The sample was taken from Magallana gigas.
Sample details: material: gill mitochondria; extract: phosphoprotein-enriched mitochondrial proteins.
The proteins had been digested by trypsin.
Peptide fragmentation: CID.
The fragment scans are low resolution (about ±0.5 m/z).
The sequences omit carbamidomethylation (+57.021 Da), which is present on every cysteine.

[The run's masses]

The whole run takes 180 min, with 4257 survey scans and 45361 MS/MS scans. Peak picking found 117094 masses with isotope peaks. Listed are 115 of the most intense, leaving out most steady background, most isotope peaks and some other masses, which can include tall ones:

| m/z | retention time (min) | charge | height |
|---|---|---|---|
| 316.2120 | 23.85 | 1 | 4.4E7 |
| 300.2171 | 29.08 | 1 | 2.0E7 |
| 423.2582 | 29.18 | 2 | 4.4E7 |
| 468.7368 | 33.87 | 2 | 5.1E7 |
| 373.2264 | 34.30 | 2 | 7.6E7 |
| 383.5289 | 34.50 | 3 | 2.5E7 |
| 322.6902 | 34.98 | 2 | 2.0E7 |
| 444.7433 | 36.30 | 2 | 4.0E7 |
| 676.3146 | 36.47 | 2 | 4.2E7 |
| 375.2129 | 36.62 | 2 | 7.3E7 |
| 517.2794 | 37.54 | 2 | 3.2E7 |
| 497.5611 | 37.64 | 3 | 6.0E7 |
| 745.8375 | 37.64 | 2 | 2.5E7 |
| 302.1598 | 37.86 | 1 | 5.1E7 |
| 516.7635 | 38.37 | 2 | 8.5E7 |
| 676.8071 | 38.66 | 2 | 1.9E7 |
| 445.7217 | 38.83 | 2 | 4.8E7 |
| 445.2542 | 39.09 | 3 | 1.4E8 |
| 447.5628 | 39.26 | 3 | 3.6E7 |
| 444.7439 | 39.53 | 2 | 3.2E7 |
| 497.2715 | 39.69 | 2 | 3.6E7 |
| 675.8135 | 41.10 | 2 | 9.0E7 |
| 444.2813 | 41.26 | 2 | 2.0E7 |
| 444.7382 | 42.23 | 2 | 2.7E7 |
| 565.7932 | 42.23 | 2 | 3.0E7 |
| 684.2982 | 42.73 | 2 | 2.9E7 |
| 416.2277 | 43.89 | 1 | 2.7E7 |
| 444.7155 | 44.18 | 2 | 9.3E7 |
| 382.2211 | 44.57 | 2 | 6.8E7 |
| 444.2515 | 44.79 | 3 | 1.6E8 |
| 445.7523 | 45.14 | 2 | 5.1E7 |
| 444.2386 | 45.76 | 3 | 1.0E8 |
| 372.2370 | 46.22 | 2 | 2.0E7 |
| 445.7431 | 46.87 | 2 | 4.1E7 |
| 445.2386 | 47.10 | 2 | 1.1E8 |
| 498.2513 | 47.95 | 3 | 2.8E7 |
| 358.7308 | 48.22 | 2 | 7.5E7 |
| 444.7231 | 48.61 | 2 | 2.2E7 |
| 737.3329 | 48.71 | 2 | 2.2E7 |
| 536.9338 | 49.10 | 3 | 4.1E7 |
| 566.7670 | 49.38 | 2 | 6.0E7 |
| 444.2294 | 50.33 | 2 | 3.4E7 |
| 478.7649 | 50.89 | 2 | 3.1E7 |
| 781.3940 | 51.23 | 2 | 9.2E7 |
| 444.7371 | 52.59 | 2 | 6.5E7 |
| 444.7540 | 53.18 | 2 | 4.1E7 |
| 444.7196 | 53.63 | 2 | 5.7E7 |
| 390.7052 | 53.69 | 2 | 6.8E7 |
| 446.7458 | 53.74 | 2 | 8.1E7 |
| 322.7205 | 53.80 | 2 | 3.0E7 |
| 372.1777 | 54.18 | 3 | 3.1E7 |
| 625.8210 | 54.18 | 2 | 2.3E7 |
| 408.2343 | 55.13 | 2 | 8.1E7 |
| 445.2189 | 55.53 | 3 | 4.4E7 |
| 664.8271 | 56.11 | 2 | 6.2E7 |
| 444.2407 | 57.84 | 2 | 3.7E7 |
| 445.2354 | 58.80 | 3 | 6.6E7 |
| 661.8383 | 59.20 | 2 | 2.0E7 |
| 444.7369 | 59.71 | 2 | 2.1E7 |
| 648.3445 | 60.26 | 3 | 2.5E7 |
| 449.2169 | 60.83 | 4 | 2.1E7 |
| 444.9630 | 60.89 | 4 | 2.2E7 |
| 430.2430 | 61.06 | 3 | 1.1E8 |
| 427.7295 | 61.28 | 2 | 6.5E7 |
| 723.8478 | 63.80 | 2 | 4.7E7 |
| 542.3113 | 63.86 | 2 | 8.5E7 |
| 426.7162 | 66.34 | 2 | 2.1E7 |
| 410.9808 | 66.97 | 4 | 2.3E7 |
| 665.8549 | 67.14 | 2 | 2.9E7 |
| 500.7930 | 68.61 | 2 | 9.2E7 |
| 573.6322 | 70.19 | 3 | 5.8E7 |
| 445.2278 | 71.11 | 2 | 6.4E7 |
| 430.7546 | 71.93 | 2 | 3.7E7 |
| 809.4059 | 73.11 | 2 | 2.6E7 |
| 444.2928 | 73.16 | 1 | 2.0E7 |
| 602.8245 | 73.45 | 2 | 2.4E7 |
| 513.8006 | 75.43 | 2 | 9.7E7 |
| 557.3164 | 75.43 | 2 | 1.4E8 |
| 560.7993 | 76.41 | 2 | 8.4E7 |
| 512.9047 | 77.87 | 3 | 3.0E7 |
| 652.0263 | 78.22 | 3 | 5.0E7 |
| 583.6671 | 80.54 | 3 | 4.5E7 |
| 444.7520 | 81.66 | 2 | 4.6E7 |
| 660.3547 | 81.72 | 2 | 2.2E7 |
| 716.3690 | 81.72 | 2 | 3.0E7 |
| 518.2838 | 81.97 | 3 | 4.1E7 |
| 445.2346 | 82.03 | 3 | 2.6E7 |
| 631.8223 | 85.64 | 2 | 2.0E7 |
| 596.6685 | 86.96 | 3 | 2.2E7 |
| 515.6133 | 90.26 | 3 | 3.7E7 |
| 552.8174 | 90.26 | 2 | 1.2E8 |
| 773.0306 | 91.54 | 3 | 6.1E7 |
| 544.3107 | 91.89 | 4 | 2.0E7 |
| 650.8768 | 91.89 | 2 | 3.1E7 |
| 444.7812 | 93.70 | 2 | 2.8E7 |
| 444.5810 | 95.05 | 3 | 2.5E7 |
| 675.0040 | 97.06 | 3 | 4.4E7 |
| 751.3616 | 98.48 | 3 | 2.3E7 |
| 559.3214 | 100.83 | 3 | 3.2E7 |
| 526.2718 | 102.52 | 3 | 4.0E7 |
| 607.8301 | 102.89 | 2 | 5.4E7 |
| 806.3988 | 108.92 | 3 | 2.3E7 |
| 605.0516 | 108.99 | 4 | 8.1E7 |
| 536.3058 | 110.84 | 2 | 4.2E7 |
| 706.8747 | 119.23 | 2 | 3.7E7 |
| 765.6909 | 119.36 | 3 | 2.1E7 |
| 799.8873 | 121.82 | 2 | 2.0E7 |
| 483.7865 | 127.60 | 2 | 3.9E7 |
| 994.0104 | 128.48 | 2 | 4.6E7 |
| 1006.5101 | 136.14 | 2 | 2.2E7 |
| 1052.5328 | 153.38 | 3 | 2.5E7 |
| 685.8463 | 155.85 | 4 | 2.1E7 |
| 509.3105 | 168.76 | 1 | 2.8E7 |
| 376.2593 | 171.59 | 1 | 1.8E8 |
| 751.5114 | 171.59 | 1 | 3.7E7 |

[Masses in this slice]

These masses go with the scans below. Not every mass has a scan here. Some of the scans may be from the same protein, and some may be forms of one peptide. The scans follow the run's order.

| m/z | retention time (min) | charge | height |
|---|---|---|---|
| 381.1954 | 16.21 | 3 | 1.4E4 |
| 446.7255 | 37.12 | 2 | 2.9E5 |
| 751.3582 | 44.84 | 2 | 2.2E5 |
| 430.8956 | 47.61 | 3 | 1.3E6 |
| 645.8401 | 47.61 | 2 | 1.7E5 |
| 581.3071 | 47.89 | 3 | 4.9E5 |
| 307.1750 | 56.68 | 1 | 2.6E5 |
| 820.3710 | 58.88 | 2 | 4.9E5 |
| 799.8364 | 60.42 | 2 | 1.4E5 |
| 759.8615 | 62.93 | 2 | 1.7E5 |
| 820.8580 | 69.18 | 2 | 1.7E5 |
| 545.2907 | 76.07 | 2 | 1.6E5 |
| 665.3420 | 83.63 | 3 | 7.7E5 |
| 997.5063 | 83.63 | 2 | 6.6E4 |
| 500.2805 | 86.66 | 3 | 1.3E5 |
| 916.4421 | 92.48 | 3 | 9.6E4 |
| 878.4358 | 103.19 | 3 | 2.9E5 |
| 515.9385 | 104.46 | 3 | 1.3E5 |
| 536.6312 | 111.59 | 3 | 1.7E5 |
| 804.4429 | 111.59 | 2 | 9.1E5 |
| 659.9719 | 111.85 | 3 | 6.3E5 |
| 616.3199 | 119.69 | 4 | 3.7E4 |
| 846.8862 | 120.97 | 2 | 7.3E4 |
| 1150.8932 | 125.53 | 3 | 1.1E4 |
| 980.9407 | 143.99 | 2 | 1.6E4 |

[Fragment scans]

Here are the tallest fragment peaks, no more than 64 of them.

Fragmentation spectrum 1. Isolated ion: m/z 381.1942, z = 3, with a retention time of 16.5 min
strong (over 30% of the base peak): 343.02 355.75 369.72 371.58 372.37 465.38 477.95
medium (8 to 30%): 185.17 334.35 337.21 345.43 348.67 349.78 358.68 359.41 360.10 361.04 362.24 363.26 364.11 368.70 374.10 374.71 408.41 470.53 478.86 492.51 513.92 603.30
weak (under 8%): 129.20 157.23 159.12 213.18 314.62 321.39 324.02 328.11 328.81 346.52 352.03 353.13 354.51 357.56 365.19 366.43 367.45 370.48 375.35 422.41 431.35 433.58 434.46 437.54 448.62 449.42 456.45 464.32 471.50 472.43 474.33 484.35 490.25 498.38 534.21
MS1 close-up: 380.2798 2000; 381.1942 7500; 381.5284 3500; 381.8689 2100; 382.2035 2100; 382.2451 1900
Best candidate: DPNVHSM(ox)VVK
Probability correct: 90%
Source protein: Trifunctional enzyme subunit alpha, mitochondrial (CGI_10023439, K1QSX8, Magallana gigas)
Peak assignments: 185.17 (a2), 213.18 (b2), 343.02 (y9+++), 345.43 (y3), 358.68 (y6++), 408.41 (y7++), 465.38 (y8++), 492.51 (y4), 513.92 (y9++)

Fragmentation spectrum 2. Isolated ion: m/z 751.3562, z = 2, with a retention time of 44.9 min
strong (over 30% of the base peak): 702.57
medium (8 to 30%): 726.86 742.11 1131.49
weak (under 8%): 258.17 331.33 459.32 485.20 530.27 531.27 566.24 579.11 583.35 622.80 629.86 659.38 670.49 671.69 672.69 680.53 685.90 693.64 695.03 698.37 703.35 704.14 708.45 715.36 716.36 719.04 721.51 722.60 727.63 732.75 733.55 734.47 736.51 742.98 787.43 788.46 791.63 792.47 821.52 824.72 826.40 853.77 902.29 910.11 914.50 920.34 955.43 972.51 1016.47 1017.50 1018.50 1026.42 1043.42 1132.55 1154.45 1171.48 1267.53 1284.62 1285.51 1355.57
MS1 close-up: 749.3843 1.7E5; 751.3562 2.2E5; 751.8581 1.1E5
Best candidate: AADLNN(deam)DQEAQIAK
Probability correct: 90%
Could also be: AADLN(deam)NDQEAQIAK 5%
These differ only in where the modification sits.
Source protein: Hsp90 chaperone protein kinase-targeting subunit (A0A8W8JDB6, Magallana gigas)
Peak assignments (top candidate): 331.33 (y3), 459.32 (y4), 530.27 (y5), 531.27 (y5 isotope), 659.38 (y6), 680.53 (y12++), 742.11 (prec-H2O++), 787.43 (y7), 788.46 (y7 isotope), 1017.50 (y9), 1018.50 (y9 isotope), 1131.49 (y10), 1132.55 (y10 isotope), 1284.62 (b12), 1285.51 (b12 isotope)

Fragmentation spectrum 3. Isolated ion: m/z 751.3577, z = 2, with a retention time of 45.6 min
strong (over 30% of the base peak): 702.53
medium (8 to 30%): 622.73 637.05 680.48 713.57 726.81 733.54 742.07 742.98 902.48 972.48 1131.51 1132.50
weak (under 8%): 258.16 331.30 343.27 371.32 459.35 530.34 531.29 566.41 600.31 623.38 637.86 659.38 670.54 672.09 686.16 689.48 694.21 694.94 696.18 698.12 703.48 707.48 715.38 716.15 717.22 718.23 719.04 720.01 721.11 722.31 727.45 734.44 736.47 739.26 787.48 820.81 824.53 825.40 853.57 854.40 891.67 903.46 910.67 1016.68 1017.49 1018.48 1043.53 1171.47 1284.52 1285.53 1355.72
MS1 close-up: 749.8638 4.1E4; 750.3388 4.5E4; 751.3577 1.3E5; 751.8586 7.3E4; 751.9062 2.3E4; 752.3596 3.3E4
The same precursor as scan 2. Recurring here: that scan's y3, y4, y5, y6, y7, y9, y10 and y12++.
Best candidate: AADLNN(deam)DQEAQIAK
Probability correct: 55%
Could also be: AADLN(deam)NDQEAQIAK 40%
These differ only in where the modification sits.
Source protein: Hsp90 chaperone protein kinase-targeting subunit (A0A8W8JDB6, Magallana gigas)
Peak assignments (top candidate): 258.16 (b3), 331.30 (y3), 343.27 (a4), 371.32 (b4), 459.35 (y4), 530.34 (y5), 566.41 (y10++), 600.31 (b6), 622.73 (y11++), 659.38 (y6), 680.48 (y12++), 715.38 (b7), 742.07 (prec-H2O++), 787.48 (y7), 902.48 (y8), 903.46 (y8 isotope), 972.48 (b9), 1017.49 (y9), 1018.48 (y9 isotope), 1043.53 (b10), 1131.51 (y10), 1132.50 (y10 isotope), 1171.47 (b11), 1284.52 (b12), 1285.53 (b12 isotope), 1355.72 (b13)

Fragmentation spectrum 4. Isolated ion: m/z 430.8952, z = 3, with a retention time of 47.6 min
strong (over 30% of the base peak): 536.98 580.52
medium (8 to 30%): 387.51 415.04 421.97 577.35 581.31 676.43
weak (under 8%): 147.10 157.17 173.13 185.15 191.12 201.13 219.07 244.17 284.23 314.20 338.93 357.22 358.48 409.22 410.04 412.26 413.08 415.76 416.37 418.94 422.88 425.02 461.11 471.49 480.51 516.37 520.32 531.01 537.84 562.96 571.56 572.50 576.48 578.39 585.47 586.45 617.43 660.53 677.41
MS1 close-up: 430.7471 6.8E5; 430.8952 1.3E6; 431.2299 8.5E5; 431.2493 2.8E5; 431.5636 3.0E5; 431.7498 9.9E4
Best candidate: MSLEDKNNLVK
Probability correct: 99%
Source protein: Dystroglycan 1 (A0A8W8LWL0, Magallana gigas)
Peak assignments: 191.12 (a2), 219.07 (b2), 387.51 (y10+++), 415.76 (y7++), 480.51 (y8++), 536.98 (y9++), 580.52 (y10++)

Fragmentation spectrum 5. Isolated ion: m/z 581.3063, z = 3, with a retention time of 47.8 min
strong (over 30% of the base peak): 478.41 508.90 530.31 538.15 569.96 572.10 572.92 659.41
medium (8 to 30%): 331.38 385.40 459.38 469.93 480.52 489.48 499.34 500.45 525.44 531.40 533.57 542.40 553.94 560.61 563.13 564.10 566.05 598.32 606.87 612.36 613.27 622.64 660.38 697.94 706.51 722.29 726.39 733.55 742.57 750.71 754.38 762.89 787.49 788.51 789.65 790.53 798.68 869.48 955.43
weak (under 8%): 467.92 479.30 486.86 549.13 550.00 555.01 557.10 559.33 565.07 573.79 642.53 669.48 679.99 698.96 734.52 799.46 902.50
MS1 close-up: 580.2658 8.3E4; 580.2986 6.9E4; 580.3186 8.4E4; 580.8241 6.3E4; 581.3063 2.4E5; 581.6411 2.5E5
Against scan 2, the neutral mass is about 240.20 Da heavier. Recurring here: that scan's y3, y4, y5, y6 and y7.
Best candidate: LKAADLNNDQEAQIAK
Probability correct: 99%
Source protein: Hsp90 chaperone protein kinase-targeting subunit (A0A8W8JDB6, Magallana gigas)
Peak assignments: 331.38 (y3), 459.38 (y4), 478.41 (b9++), 499.34 (b5), 508.90 (y9++), 530.31 (y5), 531.40 (y5 isotope), 542.40 (b10++), 566.05 (y10++), 606.87 (b11++), 612.36 (b6), 622.64 (y11++), 659.41 (y6), 660.38 (y6 isotope), 679.99 (y12++), 706.51 (b13++ or y13-H2O++), 726.39 (b7), 762.89 (b14++), 787.49 (y7), 788.51 (y7 isotope), 798.68 (b15++), 902.50 (y8), 955.43 (b9)

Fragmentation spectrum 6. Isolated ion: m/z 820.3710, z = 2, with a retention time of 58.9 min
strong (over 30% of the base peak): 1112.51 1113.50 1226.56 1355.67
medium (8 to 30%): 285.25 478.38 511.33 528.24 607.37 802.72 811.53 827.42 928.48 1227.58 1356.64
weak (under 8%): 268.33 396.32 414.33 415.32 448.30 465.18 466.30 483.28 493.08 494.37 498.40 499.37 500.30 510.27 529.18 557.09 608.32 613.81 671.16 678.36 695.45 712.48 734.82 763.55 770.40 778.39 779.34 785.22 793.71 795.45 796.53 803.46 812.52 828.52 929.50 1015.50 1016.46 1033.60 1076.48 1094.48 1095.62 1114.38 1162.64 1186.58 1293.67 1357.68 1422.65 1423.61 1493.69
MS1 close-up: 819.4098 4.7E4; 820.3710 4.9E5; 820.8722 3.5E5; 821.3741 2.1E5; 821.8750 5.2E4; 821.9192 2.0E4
Best candidate: NGIENPSTGYEMEAK
Probability correct: 90%
Source protein: Trifunctional enzyme subunit alpha, mitochondrial (CGI_10023439, K1QSX8, Magallana gigas)
Peak assignments: 268.33 (b3-NH3), 285.25 (b3), 396.32 (b4-H2O), 478.38 (y4), 500.30 (a5), 510.27 (b5-H2O), 511.33 (b5-NH3), 528.24 (b5), 529.18 (b5 isotope), 607.37 (y5 or b6-H2O), 613.81 (y11++), 678.36 (y12++), 695.45 (b7-NH3), 712.48 (b7), 763.55 (y14++), 770.40 (y6), 795.45 (b8-H2O), 796.53 (b8-NH3), 811.53 (prec-H2O++), 827.42 (y7), 828.52 (y7 isotope), 928.48 (y8), 929.50 (y8 isotope), 1033.60 (b10), 1094.48 (y10-H2O), 1112.51 (y10), 1113.50 (y10 isotope), 1162.64 (b11), 1226.56 (y11), 1227.58 (y11 isotope), 1293.67 (b12), 1355.67 (y12), 1356.64 (y12 isotope), 1422.65 (b13), 1423.61 (b13 isotope), 1493.69 (b14)

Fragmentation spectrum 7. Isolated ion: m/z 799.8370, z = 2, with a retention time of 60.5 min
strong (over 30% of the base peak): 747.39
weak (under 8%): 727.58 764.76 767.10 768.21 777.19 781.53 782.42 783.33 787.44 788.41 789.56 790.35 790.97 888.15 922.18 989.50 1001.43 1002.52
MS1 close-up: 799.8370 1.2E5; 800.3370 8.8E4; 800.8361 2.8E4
Best candidate: not identified

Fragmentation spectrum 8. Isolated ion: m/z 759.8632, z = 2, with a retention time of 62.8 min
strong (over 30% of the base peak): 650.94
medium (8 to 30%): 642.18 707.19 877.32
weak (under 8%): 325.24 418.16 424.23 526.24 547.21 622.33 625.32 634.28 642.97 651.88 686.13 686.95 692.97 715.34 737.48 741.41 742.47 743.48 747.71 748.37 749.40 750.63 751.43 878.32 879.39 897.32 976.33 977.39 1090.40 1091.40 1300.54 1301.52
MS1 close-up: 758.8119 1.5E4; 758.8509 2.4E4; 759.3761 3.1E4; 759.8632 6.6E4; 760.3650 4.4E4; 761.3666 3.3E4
Best candidate: FAPINVENSEENR
Probability correct: 99%
Source protein: Fructose-bisphosphate aldolase (A0A8W8MNV7, Magallana gigas)
Peak assignments: 418.16 (y3), 526.24 (b5-NH3), 547.21 (y4), 625.32 (b6-NH3), 642.18 (b6), 650.94 (y11++), 748.37 (y6), 749.40 (y6 isotope), 877.32 (y7), 878.32 (y7 isotope), 976.33 (y8), 977.39 (y8 isotope), 1090.40 (y9), 1091.40 (y9 isotope)

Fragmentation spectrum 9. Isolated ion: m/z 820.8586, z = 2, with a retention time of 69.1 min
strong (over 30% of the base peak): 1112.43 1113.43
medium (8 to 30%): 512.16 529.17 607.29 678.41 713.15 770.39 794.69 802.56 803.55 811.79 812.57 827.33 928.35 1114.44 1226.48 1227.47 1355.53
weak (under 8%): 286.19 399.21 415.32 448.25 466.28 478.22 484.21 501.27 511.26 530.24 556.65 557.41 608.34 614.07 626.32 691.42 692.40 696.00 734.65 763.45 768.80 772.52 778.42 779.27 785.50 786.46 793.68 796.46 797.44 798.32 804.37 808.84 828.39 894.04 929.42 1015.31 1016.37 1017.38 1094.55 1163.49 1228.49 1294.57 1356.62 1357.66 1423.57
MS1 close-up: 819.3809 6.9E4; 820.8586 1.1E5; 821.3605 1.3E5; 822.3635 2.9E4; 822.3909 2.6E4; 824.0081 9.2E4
Relative to scan 6, the neutral mass is about 0.98 Da heavier. The peaks in common include scan 6's y6, y7, y8, y10, y11, y12, y12++ and y14++.
Best candidate: N(deam)GIENPSTGYEMEAK
Probability correct: 98%
Source protein: Trifunctional enzyme subunit alpha, mitochondrial (CGI_10023439, K1QSX8, Magallana gigas)
Peak assignments: 286.19 (b3), 478.22 (y4), 501.27 (a5), 511.26 (b5-H2O), 512.16 (b5-NH3), 529.17 (b5), 530.24 (b5 isotope), 607.29 (y5), 626.32 (b6), 678.41 (y12++), 713.15 (b7), 763.45 (y14++), 770.39 (y6), 811.79 (prec-H2O++), 812.57 (prec-NH3++), 827.33 (y7), 828.39 (y7 isotope), 928.35 (y8), 929.42 (y8 isotope), 1015.31 (y9), 1016.37 (b10-H2O), 1112.43 (y10), 1113.43 (y10 isotope), 1163.49 (b11), 1226.48 (y11), 1227.47 (y11 isotope), 1294.57 (b12), 1355.53 (y12), 1356.62 (y12 isotope), 1423.57 (b13)

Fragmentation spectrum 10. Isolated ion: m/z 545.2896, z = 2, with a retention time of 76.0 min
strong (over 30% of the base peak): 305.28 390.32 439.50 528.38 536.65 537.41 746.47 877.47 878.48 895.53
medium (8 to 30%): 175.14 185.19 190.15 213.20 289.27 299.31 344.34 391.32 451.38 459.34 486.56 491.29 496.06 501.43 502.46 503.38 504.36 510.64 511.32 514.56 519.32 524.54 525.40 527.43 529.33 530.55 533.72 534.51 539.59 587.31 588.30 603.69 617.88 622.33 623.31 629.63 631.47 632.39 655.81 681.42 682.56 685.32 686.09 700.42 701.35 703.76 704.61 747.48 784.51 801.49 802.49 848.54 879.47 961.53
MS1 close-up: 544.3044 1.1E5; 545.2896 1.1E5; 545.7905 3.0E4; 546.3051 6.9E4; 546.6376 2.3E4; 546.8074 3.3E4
Best candidate: VLMDQLTGGR
Probability correct: 99%
Source protein: All-trans-retinol 13,14-reductase (A0A8W8K630, Magallana gigas)
Peak assignments: 175.14 (y1), 185.19 (a2), 213.20 (b2), 289.27 (y3), 344.34 (b3), 390.32 (y4), 391.32 (y4 isotope), 439.50 (y8++), 459.34 (b4), 496.06 (y9++), 503.38 (y5), 536.65 (prec-H2O++), 587.31 (b5), 631.47 (y6), 632.39 (y6 isotope), 700.42 (b6), 746.47 (y7), 747.48 (y7 isotope), 784.51 (b7-NH3), 801.49 (b7), 877.47 (y8), 878.48 (y8 isotope)

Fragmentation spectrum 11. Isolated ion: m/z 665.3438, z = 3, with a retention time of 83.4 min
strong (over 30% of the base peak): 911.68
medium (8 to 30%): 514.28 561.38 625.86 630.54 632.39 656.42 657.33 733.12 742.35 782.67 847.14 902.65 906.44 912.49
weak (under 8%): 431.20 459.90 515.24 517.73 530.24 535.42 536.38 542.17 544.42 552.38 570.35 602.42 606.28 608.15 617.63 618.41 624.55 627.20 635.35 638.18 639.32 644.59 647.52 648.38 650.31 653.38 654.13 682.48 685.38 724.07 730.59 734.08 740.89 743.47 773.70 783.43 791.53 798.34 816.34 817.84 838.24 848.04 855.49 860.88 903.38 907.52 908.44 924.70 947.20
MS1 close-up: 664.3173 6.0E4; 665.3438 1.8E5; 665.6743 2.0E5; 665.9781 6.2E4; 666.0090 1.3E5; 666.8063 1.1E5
Best candidate: TAEEVETLSKN(deam)GQALFQK
Probability correct: 90%
Source protein: Trifunctional enzyme subunit alpha, mitochondrial (CGI_10023439, K1QSX8, Magallana gigas)
Peak assignments: 431.20 (b4), 530.24 (b5), 535.42 (y4), 561.38 (y10++), 606.28 (y5), 733.12 (y13++), 742.35 (b7-H2O), 743.47 (b7-H2O isotope), 782.67 (y14++), 791.53 (y7), 847.14 (y15++), 902.65 (y16-H2O++), 906.44 (y8), 907.52 (y8 isotope), 911.68 (y16++)

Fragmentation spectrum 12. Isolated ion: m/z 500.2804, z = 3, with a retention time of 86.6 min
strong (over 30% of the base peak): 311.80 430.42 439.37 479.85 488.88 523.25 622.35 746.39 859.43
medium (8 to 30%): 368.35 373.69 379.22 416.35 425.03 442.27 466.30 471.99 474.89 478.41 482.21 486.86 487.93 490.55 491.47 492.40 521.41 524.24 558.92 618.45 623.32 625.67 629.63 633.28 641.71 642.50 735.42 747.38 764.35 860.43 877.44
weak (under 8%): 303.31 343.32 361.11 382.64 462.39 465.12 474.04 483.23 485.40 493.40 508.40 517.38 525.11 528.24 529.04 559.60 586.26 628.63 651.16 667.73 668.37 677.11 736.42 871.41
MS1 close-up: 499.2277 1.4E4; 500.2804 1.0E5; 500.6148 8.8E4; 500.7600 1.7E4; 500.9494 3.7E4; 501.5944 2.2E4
Best candidate: ELDHGVLIVGYGVK
Probability correct: 99%
Source protein: Cathepsin F (A0A8W8HQB4, Magallana gigas)
Peak assignments: 303.31 (y3), 311.80 (y6++), 368.35 (y7++), 373.69 (b7-H2O++), 382.64 (b7++), 425.03 (y8++), 430.42 (b8-H2O++), 439.37 (b8++), 466.30 (y4), 479.85 (b9-H2O++), 488.88 (b9++), 517.38 (b10++), 523.25 (y5), 618.45 (b12-H2O++), 622.35 (y6), 633.28 (b6-H2O), 651.16 (b6), 735.42 (y7), 736.42 (y7 isotope), 746.39 (b7-H2O), 747.38 (b7-H2O isotope), 764.35 (b7), 859.43 (b8-H2O), 860.43 (b8-H2O isotope), 877.44 (b8)

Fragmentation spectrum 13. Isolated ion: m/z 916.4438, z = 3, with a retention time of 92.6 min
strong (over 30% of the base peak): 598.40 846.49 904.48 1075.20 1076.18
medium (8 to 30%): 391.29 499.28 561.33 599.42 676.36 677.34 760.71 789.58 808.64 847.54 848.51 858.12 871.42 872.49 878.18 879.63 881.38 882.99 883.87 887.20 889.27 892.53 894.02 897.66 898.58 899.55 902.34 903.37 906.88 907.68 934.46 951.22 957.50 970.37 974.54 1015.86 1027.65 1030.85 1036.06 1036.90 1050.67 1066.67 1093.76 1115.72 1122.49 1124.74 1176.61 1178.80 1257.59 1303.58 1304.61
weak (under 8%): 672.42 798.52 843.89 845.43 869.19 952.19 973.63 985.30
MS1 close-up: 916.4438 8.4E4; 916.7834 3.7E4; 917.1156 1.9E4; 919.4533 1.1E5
Best candidate: VDKGVVPLAGTEDECTTQGLDGLSER at M+1
Probability correct: 99%
Source protein: Fructose-bisphosphate aldolase (A0A8W8MNV7, Magallana gigas)
Peak assignments: 391.29 (y3), 499.28 (b5), 561.33 (y5), 598.40 (b6), 599.42 (b6 isotope), 676.36 (y6), 677.34 (y6 isotope), 789.58 (y7), 808.64 (b8), 846.49 (y8), 847.54 (y8 isotope), 879.63 (b9), 887.20 (b17++), 934.46 (y17++), 951.22 (b18++), 957.50 (y9-NH3), 974.54 (y9), 1036.06 (b20++), 1075.20 (y20++), 1093.76 (b21++), 1124.74 (y21++), 1176.61 (y11), 1178.80 (b23++)

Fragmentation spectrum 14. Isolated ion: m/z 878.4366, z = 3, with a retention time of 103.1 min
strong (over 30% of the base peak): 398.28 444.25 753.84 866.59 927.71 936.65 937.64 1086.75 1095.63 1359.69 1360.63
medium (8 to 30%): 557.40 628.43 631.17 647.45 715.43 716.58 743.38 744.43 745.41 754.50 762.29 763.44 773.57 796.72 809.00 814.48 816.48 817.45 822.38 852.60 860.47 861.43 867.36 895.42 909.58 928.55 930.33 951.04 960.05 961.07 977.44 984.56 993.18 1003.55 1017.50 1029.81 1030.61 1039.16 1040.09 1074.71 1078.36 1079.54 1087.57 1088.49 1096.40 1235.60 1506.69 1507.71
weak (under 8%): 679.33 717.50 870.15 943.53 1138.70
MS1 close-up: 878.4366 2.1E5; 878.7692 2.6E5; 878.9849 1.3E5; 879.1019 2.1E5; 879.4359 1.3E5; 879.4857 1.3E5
Best candidate: EVEQYIPE(me)HCVFASNTSALPISK
Probability correct: 85%
Could also be: something else 15%
Source protein: Trifunctional enzyme subunit alpha, mitochondrial (CGI_10023439, K1QSX8, Magallana gigas)
Peak assignments: 444.25 (y4), 557.40 (y5), 628.43 (y6), 631.17 (b5-H2O), 715.43 (y7), 716.58 (y7 isotope), 744.43 (b6-H2O), 745.41 (b6-H2O isotope), 762.29 (b6), 763.44 (b6 isotope), 773.57 (b12++), 809.00 (b13++), 816.48 (y8 or y15++), 852.60 (b14++), 909.58 (b15++), 930.33 (y9), 936.65 (y17++), 951.04 (b16-H2O++), 960.05 (b16++), 993.18 (y18++), 1003.55 (b17++), 1017.50 (y10), 1039.16 (b18++), 1074.71 (y19++), 1086.75 (b19-H2O++), 1095.63 (b19++), 1138.70 (y20++), 1235.60 (y12)

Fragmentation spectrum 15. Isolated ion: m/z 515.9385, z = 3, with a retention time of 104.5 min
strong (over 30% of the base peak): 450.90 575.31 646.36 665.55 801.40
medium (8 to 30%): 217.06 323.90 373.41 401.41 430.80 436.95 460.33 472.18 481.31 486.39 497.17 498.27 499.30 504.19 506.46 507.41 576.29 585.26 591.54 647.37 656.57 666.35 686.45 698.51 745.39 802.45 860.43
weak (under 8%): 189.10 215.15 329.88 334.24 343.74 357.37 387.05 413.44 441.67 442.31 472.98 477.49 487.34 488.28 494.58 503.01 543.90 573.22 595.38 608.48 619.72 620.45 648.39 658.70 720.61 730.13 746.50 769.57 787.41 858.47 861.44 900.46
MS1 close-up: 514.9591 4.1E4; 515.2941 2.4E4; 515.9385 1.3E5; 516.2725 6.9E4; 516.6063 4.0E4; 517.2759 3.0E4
Best candidate: SEDKLLDVADEIAK
Probability correct: 99%
Source protein: Estradiol 17-beta-dehydrogenase 12 (A0A8W8N477, Magallana gigas)
Peak assignments: 189.10 (a2), 217.06 (b2), 323.90 (y6++), 343.74 (b6++), 373.41 (y7++), 401.41 (b7++), 430.80 (y8++), 450.90 (b8++), 460.33 (y4), 486.39 (b9++), 573.22 (b5), 575.31 (y5), 576.29 (y5 isotope), 646.36 (y6), 647.37 (y6 isotope), 665.55 (y12++), 686.45 (b6), 730.13 (y13++), 745.39 (y7), 746.50 (y7 isotope), 801.40 (b7), 802.45 (b7 isotope), 860.43 (y8), 861.44 (y8 isotope), 900.46 (b8)

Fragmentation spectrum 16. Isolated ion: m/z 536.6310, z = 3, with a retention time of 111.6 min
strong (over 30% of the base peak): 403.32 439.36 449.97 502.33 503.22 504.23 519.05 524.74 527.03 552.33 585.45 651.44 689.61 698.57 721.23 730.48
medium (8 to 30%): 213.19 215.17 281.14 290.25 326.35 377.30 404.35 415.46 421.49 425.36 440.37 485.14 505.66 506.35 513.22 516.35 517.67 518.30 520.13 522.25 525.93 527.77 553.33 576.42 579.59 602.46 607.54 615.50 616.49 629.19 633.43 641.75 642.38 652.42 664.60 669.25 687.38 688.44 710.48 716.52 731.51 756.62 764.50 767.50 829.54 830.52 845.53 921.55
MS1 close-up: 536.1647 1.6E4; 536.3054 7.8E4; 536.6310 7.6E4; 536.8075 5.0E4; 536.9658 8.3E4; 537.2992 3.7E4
Best candidate: LVIIVGDGPGFYTTR
Probability correct: 99%
Source protein: Trifunctional enzyme subunit alpha, mitochondrial (CGI_10023439, K1QSX8, Magallana gigas)
Peak assignments: 213.19 (b2), 326.35 (b3), 377.30 (y3), 421.49 (y7++), 439.36 (b4), 440.37 (b4 isotope), 449.97 (y8++), 522.25 (y4-H2O), 585.45 (y11++), 616.49 (b12++), 641.75 (y12++), 687.38 (y5), 688.44 (y5 isotope), 698.57 (y13++), 710.48 (b7), 767.50 (b8), 921.55 (b10)

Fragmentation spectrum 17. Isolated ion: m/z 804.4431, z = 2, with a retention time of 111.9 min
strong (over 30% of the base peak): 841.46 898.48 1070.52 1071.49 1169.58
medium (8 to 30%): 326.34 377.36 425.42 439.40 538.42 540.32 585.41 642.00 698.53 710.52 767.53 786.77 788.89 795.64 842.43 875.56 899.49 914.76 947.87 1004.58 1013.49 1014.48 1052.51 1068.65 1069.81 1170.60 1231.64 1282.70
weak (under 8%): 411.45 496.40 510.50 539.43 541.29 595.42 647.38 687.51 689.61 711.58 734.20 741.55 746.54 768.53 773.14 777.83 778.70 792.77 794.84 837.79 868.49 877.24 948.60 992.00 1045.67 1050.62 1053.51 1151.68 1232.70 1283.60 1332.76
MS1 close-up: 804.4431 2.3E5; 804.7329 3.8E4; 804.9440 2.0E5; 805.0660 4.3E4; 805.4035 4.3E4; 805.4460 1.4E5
The same neutral mass as scan 16, at another charge and at about the same time. Shared peaks include that scan's b4, b7, b8, y3, y5, y11++, y12++ and y13++.
Best candidate: LVIIVGDGPGFYTTR
Probability correct: 99%
Source protein: Trifunctional enzyme subunit alpha, mitochondrial (CGI_10023439, K1QSX8, Magallana gigas)
Peak assignments: 326.34 (b3), 377.36 (y3), 411.45 (a4), 439.40 (b4), 510.50 (a5), 538.42 (b5), 539.43 (b5 isotope), 540.32 (y4), 541.29 (y4 isotope), 585.41 (y11++), 595.42 (b6), 642.00 (y12++), 687.51 (y5), 698.53 (y13++), 710.52 (b7), 711.58 (b7 isotope), 767.53 (b8), 768.53 (b8 isotope), 795.64 (prec-H2O++), 841.46 (y7), 842.43 (y7 isotope), 898.48 (y8), 899.49 (y8 isotope), 1013.49 (y9), 1014.48 (y9 isotope), 1050.62 (b11-H2O), 1052.51 (y10-H2O), 1068.65 (b11), 1069.81 (b11 isotope), 1070.52 (y10), 1071.49 (y10 isotope), 1151.68 (y11-H2O), 1169.58 (y11), 1170.60 (y11 isotope), 1231.64 (b12), 1232.70 (b12 isotope), 1282.70 (y12), 1283.60 (y12 isotope), 1332.76 (b13)

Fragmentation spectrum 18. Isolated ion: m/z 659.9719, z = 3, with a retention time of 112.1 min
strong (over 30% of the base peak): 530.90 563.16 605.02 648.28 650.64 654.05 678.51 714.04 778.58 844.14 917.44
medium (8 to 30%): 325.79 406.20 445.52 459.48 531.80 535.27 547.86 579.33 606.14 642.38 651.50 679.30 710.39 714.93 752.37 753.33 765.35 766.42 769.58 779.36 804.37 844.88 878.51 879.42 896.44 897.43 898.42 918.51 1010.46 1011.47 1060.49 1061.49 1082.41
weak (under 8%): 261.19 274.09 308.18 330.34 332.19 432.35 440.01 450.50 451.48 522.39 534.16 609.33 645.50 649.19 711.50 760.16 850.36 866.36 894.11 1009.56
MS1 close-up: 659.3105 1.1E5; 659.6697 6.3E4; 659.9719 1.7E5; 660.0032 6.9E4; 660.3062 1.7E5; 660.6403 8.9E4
Best candidate: QYMEAFNSELDAFKER
Probability correct: 99%
Source protein: Hsp90 chaperone protein kinase-targeting subunit (A0A8W8JDB6, Magallana gigas)
Peak assignments: 274.09 (b2-H2O), 325.79 (y5++), 406.20 (b3-NH3), 432.35 (y3), 440.01 (y7++), 534.16 (b4-H2O), 535.27 (b4-NH3), 547.86 (y9++), 563.16 (y14+++), 579.33 (y4), 605.02 (y10++), 650.64 (y5), 651.50 (y5 isotope), 654.05 (prec-H2O+++), 678.51 (y11++), 714.04 (y12++), 752.37 (b6-H2O), 765.35 (y6), 769.58 (y13-H2O++), 778.58 (y13++), 844.14 (y14++), 866.36 (b7-H2O), 878.51 (y7), 1082.41 (b9-H2O)

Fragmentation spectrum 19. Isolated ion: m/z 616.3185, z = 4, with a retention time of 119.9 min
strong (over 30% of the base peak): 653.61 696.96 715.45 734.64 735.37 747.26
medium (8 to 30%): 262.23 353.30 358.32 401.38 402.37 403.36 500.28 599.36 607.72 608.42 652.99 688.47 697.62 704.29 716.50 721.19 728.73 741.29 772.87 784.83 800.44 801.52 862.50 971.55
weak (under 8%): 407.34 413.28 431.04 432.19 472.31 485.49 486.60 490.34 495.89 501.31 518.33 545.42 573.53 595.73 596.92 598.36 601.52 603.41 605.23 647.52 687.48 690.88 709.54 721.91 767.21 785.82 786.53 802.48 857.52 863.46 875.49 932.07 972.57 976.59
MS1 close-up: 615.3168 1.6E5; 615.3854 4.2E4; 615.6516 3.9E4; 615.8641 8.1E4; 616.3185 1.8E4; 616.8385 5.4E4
Best candidate: GTAEFQAPVALQWGIADTSTNVGK at M+1
Probability correct: 45%
Could also be: something else 55%
Source protein: Dystroglycan 1 (A0A8W8LWL0, Magallana gigas), if the peptide is right
Peak assignments: 500.28 (y5-H2O), 518.33 (y5), 605.23 (y6), 607.72 (b12++), 728.73 (b14++)

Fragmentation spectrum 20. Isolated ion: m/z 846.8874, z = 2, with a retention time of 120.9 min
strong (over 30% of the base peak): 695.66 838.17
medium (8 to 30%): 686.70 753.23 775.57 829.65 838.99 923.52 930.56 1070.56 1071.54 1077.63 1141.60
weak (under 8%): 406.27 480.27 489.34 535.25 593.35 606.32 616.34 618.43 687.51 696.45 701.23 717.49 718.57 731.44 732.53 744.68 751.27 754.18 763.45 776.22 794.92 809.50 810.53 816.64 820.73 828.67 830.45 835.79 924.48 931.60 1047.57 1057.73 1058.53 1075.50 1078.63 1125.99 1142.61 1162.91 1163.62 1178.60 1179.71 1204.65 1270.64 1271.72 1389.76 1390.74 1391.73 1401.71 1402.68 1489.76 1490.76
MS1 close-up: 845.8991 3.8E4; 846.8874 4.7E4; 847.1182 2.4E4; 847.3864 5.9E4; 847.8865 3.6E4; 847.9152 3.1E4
Best candidate: QYMEAFNSELDAFK
Probability correct: 90%
Source protein: Hsp90 chaperone protein kinase-targeting subunit (A0A8W8JDB6, Magallana gigas)
Peak assignments: 406.27 (b3-NH3), 480.27 (y4), 535.25 (b4-NH3), 593.35 (y5), 606.32 (b5-NH3), 753.23 (b6-NH3), 754.18 (b6-NH3 isotope), 809.50 (y7), 810.53 (y7 isotope), 838.17 (prec-H2O++), 923.52 (y8), 924.48 (y8 isotope), 1070.56 (y9), 1071.54 (y9 isotope), 1141.60 (y10), 1142.61 (y10 isotope), 1270.64 (y11), 1271.72 (y11 isotope), 1401.71 (y12), 1402.68 (y12 isotope)

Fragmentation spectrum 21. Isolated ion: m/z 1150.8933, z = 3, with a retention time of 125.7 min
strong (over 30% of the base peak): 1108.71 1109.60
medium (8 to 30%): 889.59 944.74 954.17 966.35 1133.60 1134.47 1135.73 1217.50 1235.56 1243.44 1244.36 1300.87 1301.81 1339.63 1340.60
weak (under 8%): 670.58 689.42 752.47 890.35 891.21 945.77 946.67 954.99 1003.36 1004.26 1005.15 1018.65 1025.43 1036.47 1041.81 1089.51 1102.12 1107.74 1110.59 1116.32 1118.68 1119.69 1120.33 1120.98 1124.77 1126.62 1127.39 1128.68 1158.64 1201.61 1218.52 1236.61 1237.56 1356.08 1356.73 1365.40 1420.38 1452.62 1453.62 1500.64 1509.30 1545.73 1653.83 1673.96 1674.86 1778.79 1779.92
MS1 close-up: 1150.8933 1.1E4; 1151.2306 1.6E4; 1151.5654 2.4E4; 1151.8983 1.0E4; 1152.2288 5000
Best candidate: YASICQQN(deam)GLVPIVEPEVLPDGEHDLETAQK
Probability correct: 75%
Could also be: something else 25%
Source protein: Fructose-bisphosphate aldolase (A0A8W8MNV7, Magallana gigas), if the peptide is right
Peak assignments: 689.42 (y6), 889.59 (y16++), 954.17 (y17++), 966.35 (b8), 1108.71 (y20++), 1127.39 (y10), 1217.50 (b11-H2O), 1235.56 (b11), 1236.61 (b11 isotope), 1243.44 (y23++), 1300.87 (y24++), 1339.63 (y12), 1340.60 (y12 isotope), 1452.62 (y13), 1453.62 (y13 isotope), 1673.96 (b15), 1674.86 (b15 isotope)

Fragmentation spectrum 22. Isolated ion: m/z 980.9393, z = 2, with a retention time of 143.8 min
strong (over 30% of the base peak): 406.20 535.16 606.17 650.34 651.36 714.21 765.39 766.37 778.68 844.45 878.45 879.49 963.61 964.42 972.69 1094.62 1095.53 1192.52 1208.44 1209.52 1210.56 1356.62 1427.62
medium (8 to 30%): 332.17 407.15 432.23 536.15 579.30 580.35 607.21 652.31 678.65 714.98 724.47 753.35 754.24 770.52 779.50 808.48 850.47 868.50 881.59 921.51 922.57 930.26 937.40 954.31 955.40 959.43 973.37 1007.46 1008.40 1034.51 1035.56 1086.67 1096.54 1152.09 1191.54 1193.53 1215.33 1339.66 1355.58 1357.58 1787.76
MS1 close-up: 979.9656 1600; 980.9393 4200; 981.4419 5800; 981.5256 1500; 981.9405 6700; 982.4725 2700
Relative to scan 18, this peptide measures about 17.03 Da lighter. The peaks in common include scan 18's y3, y4, y5, y6, y7, y11++, y12++ and y13++.
Best candidate: (pyro)-QYMEAFNSELDAFKER
Probability correct: 99%
Source protein: Hsp90 chaperone protein kinase-targeting subunit (A0A8W8JDB6, Magallana gigas)
Peak assignments: 406.20 (b3), 432.23 (y3), 535.16 (b4), 536.15 (b4 isotope), 579.30 (y4), 606.17 (b5), 607.21 (b5 isotope), 650.34 (y5), 678.65 (y11++), 714.21 (y12++), 753.35 (b6), 765.39 (y6), 778.68 (y13++), 878.45 (y7), 937.40 (b8-NH3), 954.31 (b8), 1007.46 (y8), 1094.62 (y9), 1191.54 (y10-NH3), 1208.44 (y10), 1355.58 (y11)

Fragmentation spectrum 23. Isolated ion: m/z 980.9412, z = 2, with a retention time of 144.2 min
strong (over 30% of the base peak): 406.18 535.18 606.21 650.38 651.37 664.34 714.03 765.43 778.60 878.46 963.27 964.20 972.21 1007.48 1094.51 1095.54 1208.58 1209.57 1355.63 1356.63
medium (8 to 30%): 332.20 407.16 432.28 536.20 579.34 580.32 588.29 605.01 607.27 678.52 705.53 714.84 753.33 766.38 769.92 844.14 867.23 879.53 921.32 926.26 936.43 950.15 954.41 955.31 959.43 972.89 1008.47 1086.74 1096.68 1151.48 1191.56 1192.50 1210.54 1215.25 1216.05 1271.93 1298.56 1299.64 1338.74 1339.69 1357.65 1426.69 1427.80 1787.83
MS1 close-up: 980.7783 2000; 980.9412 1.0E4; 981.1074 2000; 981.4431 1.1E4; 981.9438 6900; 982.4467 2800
The same precursor as scan 22 and at about the same time. The peaks in common include scan 22's y7, y8, y9, y10, y11, y11++, y12++ and y13++.
Best candidate: (pyro)-QYMEAFNSELDAFKER
Probability correct: 99%
Source protein: Hsp90 chaperone protein kinase-targeting subunit (A0A8W8JDB6, Magallana gigas)
Peak assignments: 406.18 (b3), 407.16 (b3 isotope), 432.28 (y3), 535.18 (b4), 536.20 (b4 isotope), 579.34 (y4), 580.32 (y4 isotope), 588.29 (b5-H2O), 605.01 (y10++), 606.21 (b5), 607.27 (b5 isotope), 650.38 (y5), 651.37 (y5 isotope), 678.52 (y11++), 714.03 (y12++), 753.33 (b6), 765.43 (y6), 766.38 (y6 isotope), 778.60 (y13++), 844.14 (y14++), 867.23 (b7), 878.46 (y7), 879.53 (y7 isotope), 936.43 (b8-H2O), 954.41 (b8), 955.31 (b8 isotope), 972.21 (prec-H2O++), 972.89 (prec-NH3++), 1007.48 (y8), 1008.47 (y8 isotope), 1094.51 (y9), 1095.54 (y9 isotope), 1191.56 (y10-NH3), 1192.50 (y10-NH3 isotope), 1208.58 (y10), 1209.57 (y10 isotope), 1338.74 (y11-NH3), 1339.69 (y11-NH3 isotope), 1355.63 (y11), 1356.63 (y11 isotope), 1426.69 (y12), 1427.80 (y12 isotope)

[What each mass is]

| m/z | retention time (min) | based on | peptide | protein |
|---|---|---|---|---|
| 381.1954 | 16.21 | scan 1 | DPNVHSM(ox)VVK | Trifunctional enzyme subunit alpha, mitochondrial (K1QSX8) |
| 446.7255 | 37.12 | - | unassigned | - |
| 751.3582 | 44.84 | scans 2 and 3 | AADLNN(deam)DQEAQIAK (site uncertain) | Hsp90 chaperone protein kinase-targeting subunit (A0A8W8JDB6) |
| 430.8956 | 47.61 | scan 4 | MSLEDKNNLVK | Dystroglycan 1 (A0A8W8LWL0) |
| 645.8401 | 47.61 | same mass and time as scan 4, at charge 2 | MSLEDKNNLVK | Dystroglycan 1 (A0A8W8LWL0) |
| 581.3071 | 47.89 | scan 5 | LKAADLNNDQEAQIAK | Hsp90 chaperone protein kinase-targeting subunit (A0A8W8JDB6) |
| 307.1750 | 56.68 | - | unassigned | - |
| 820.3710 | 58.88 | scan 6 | NGIENPSTGYEMEAK | Trifunctional enzyme subunit alpha, mitochondrial (K1QSX8) |
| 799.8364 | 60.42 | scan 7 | unassigned | - |
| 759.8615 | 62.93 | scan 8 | FAPINVENSEENR | Fructose-bisphosphate aldolase (A0A8W8MNV7) |
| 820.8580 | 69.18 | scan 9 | N(deam)GIENPSTGYEMEAK | Trifunctional enzyme subunit alpha, mitochondrial (K1QSX8) |
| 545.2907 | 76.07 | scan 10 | VLMDQLTGGR | All-trans-retinol 13,14-reductase (A0A8W8K630) |
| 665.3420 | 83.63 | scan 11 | TAEEVETLSKN(deam)GQALFQK | Trifunctional enzyme subunit alpha, mitochondrial (K1QSX8) |
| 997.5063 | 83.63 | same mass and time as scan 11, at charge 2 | TAEEVETLSKN(deam)GQALFQK | Trifunctional enzyme subunit alpha, mitochondrial (K1QSX8) |
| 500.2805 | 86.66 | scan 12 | ELDHGVLIVGYGVK | Cathepsin F (A0A8W8HQB4) |
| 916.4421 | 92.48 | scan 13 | VDKGVVPLAGTEDECTTQGLDGLSER at M+1 | Fructose-bisphosphate aldolase (A0A8W8MNV7) |
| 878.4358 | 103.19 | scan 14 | EVEQYIPE(me)HCVFASNTSALPISK | Trifunctional enzyme subunit alpha, mitochondrial (K1QSX8) |
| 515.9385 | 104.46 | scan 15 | SEDKLLDVADEIAK | Estradiol 17-beta-dehydrogenase 12 (A0A8W8N477) |
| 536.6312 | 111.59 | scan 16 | LVIIVGDGPGFYTTR | Trifunctional enzyme subunit alpha, mitochondrial (K1QSX8) |
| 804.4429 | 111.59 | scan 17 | LVIIVGDGPGFYTTR | Trifunctional enzyme subunit alpha, mitochondrial (K1QSX8) |
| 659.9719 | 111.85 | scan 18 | QYMEAFNSELDAFKER | Hsp90 chaperone protein kinase-targeting subunit (A0A8W8JDB6) |
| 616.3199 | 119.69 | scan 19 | GTAEFQAPVALQWGIADTSTNVGK at M+1 (only a guess) | Dystroglycan 1 (A0A8W8LWL0), if the peptide is right |
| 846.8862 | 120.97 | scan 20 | QYMEAFNSELDAFK | Hsp90 chaperone protein kinase-targeting subunit (A0A8W8JDB6) |
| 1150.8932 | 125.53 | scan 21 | YASICQQN(deam)GLVPIVEPEVLPDGEHDLETAQK (uncertain) | Fructose-bisphosphate aldolase (A0A8W8MNV7), if the peptide is right |
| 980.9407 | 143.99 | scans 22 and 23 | (pyro)-QYMEAFNSELDAFKER | Hsp90 chaperone protein kinase-targeting subunit (A0A8W8JDB6) |

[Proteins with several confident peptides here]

- Scans 1, 6, 9, 11, 14, 16 and 17: 5 peptides of Trifunctional enzyme subunit alpha, mitochondrial (CGI_10023439, K1QSX8, Magallana gigas). These scans cover residues 1458-1467, 1488-1505, 1687-1701, 1837-1859 and 1911-1925 of its 2143 residues.
- Scans 2, 3, 5, 18, 20, 22 and 23: 4 peptides of Hsp90 chaperone protein kinase-targeting subunit (A0A8W8JDB6, Magallana gigas). These scans cover residues 70-85 and 246-261 of its 369 residues.
- Scans 8 and 13: 2 peptides of Fructose-bisphosphate aldolase (A0A8W8MNV7, Magallana gigas). These scans cover residues 131-143 and 196-221 of its 450 residues. Scan 21 may belong here too.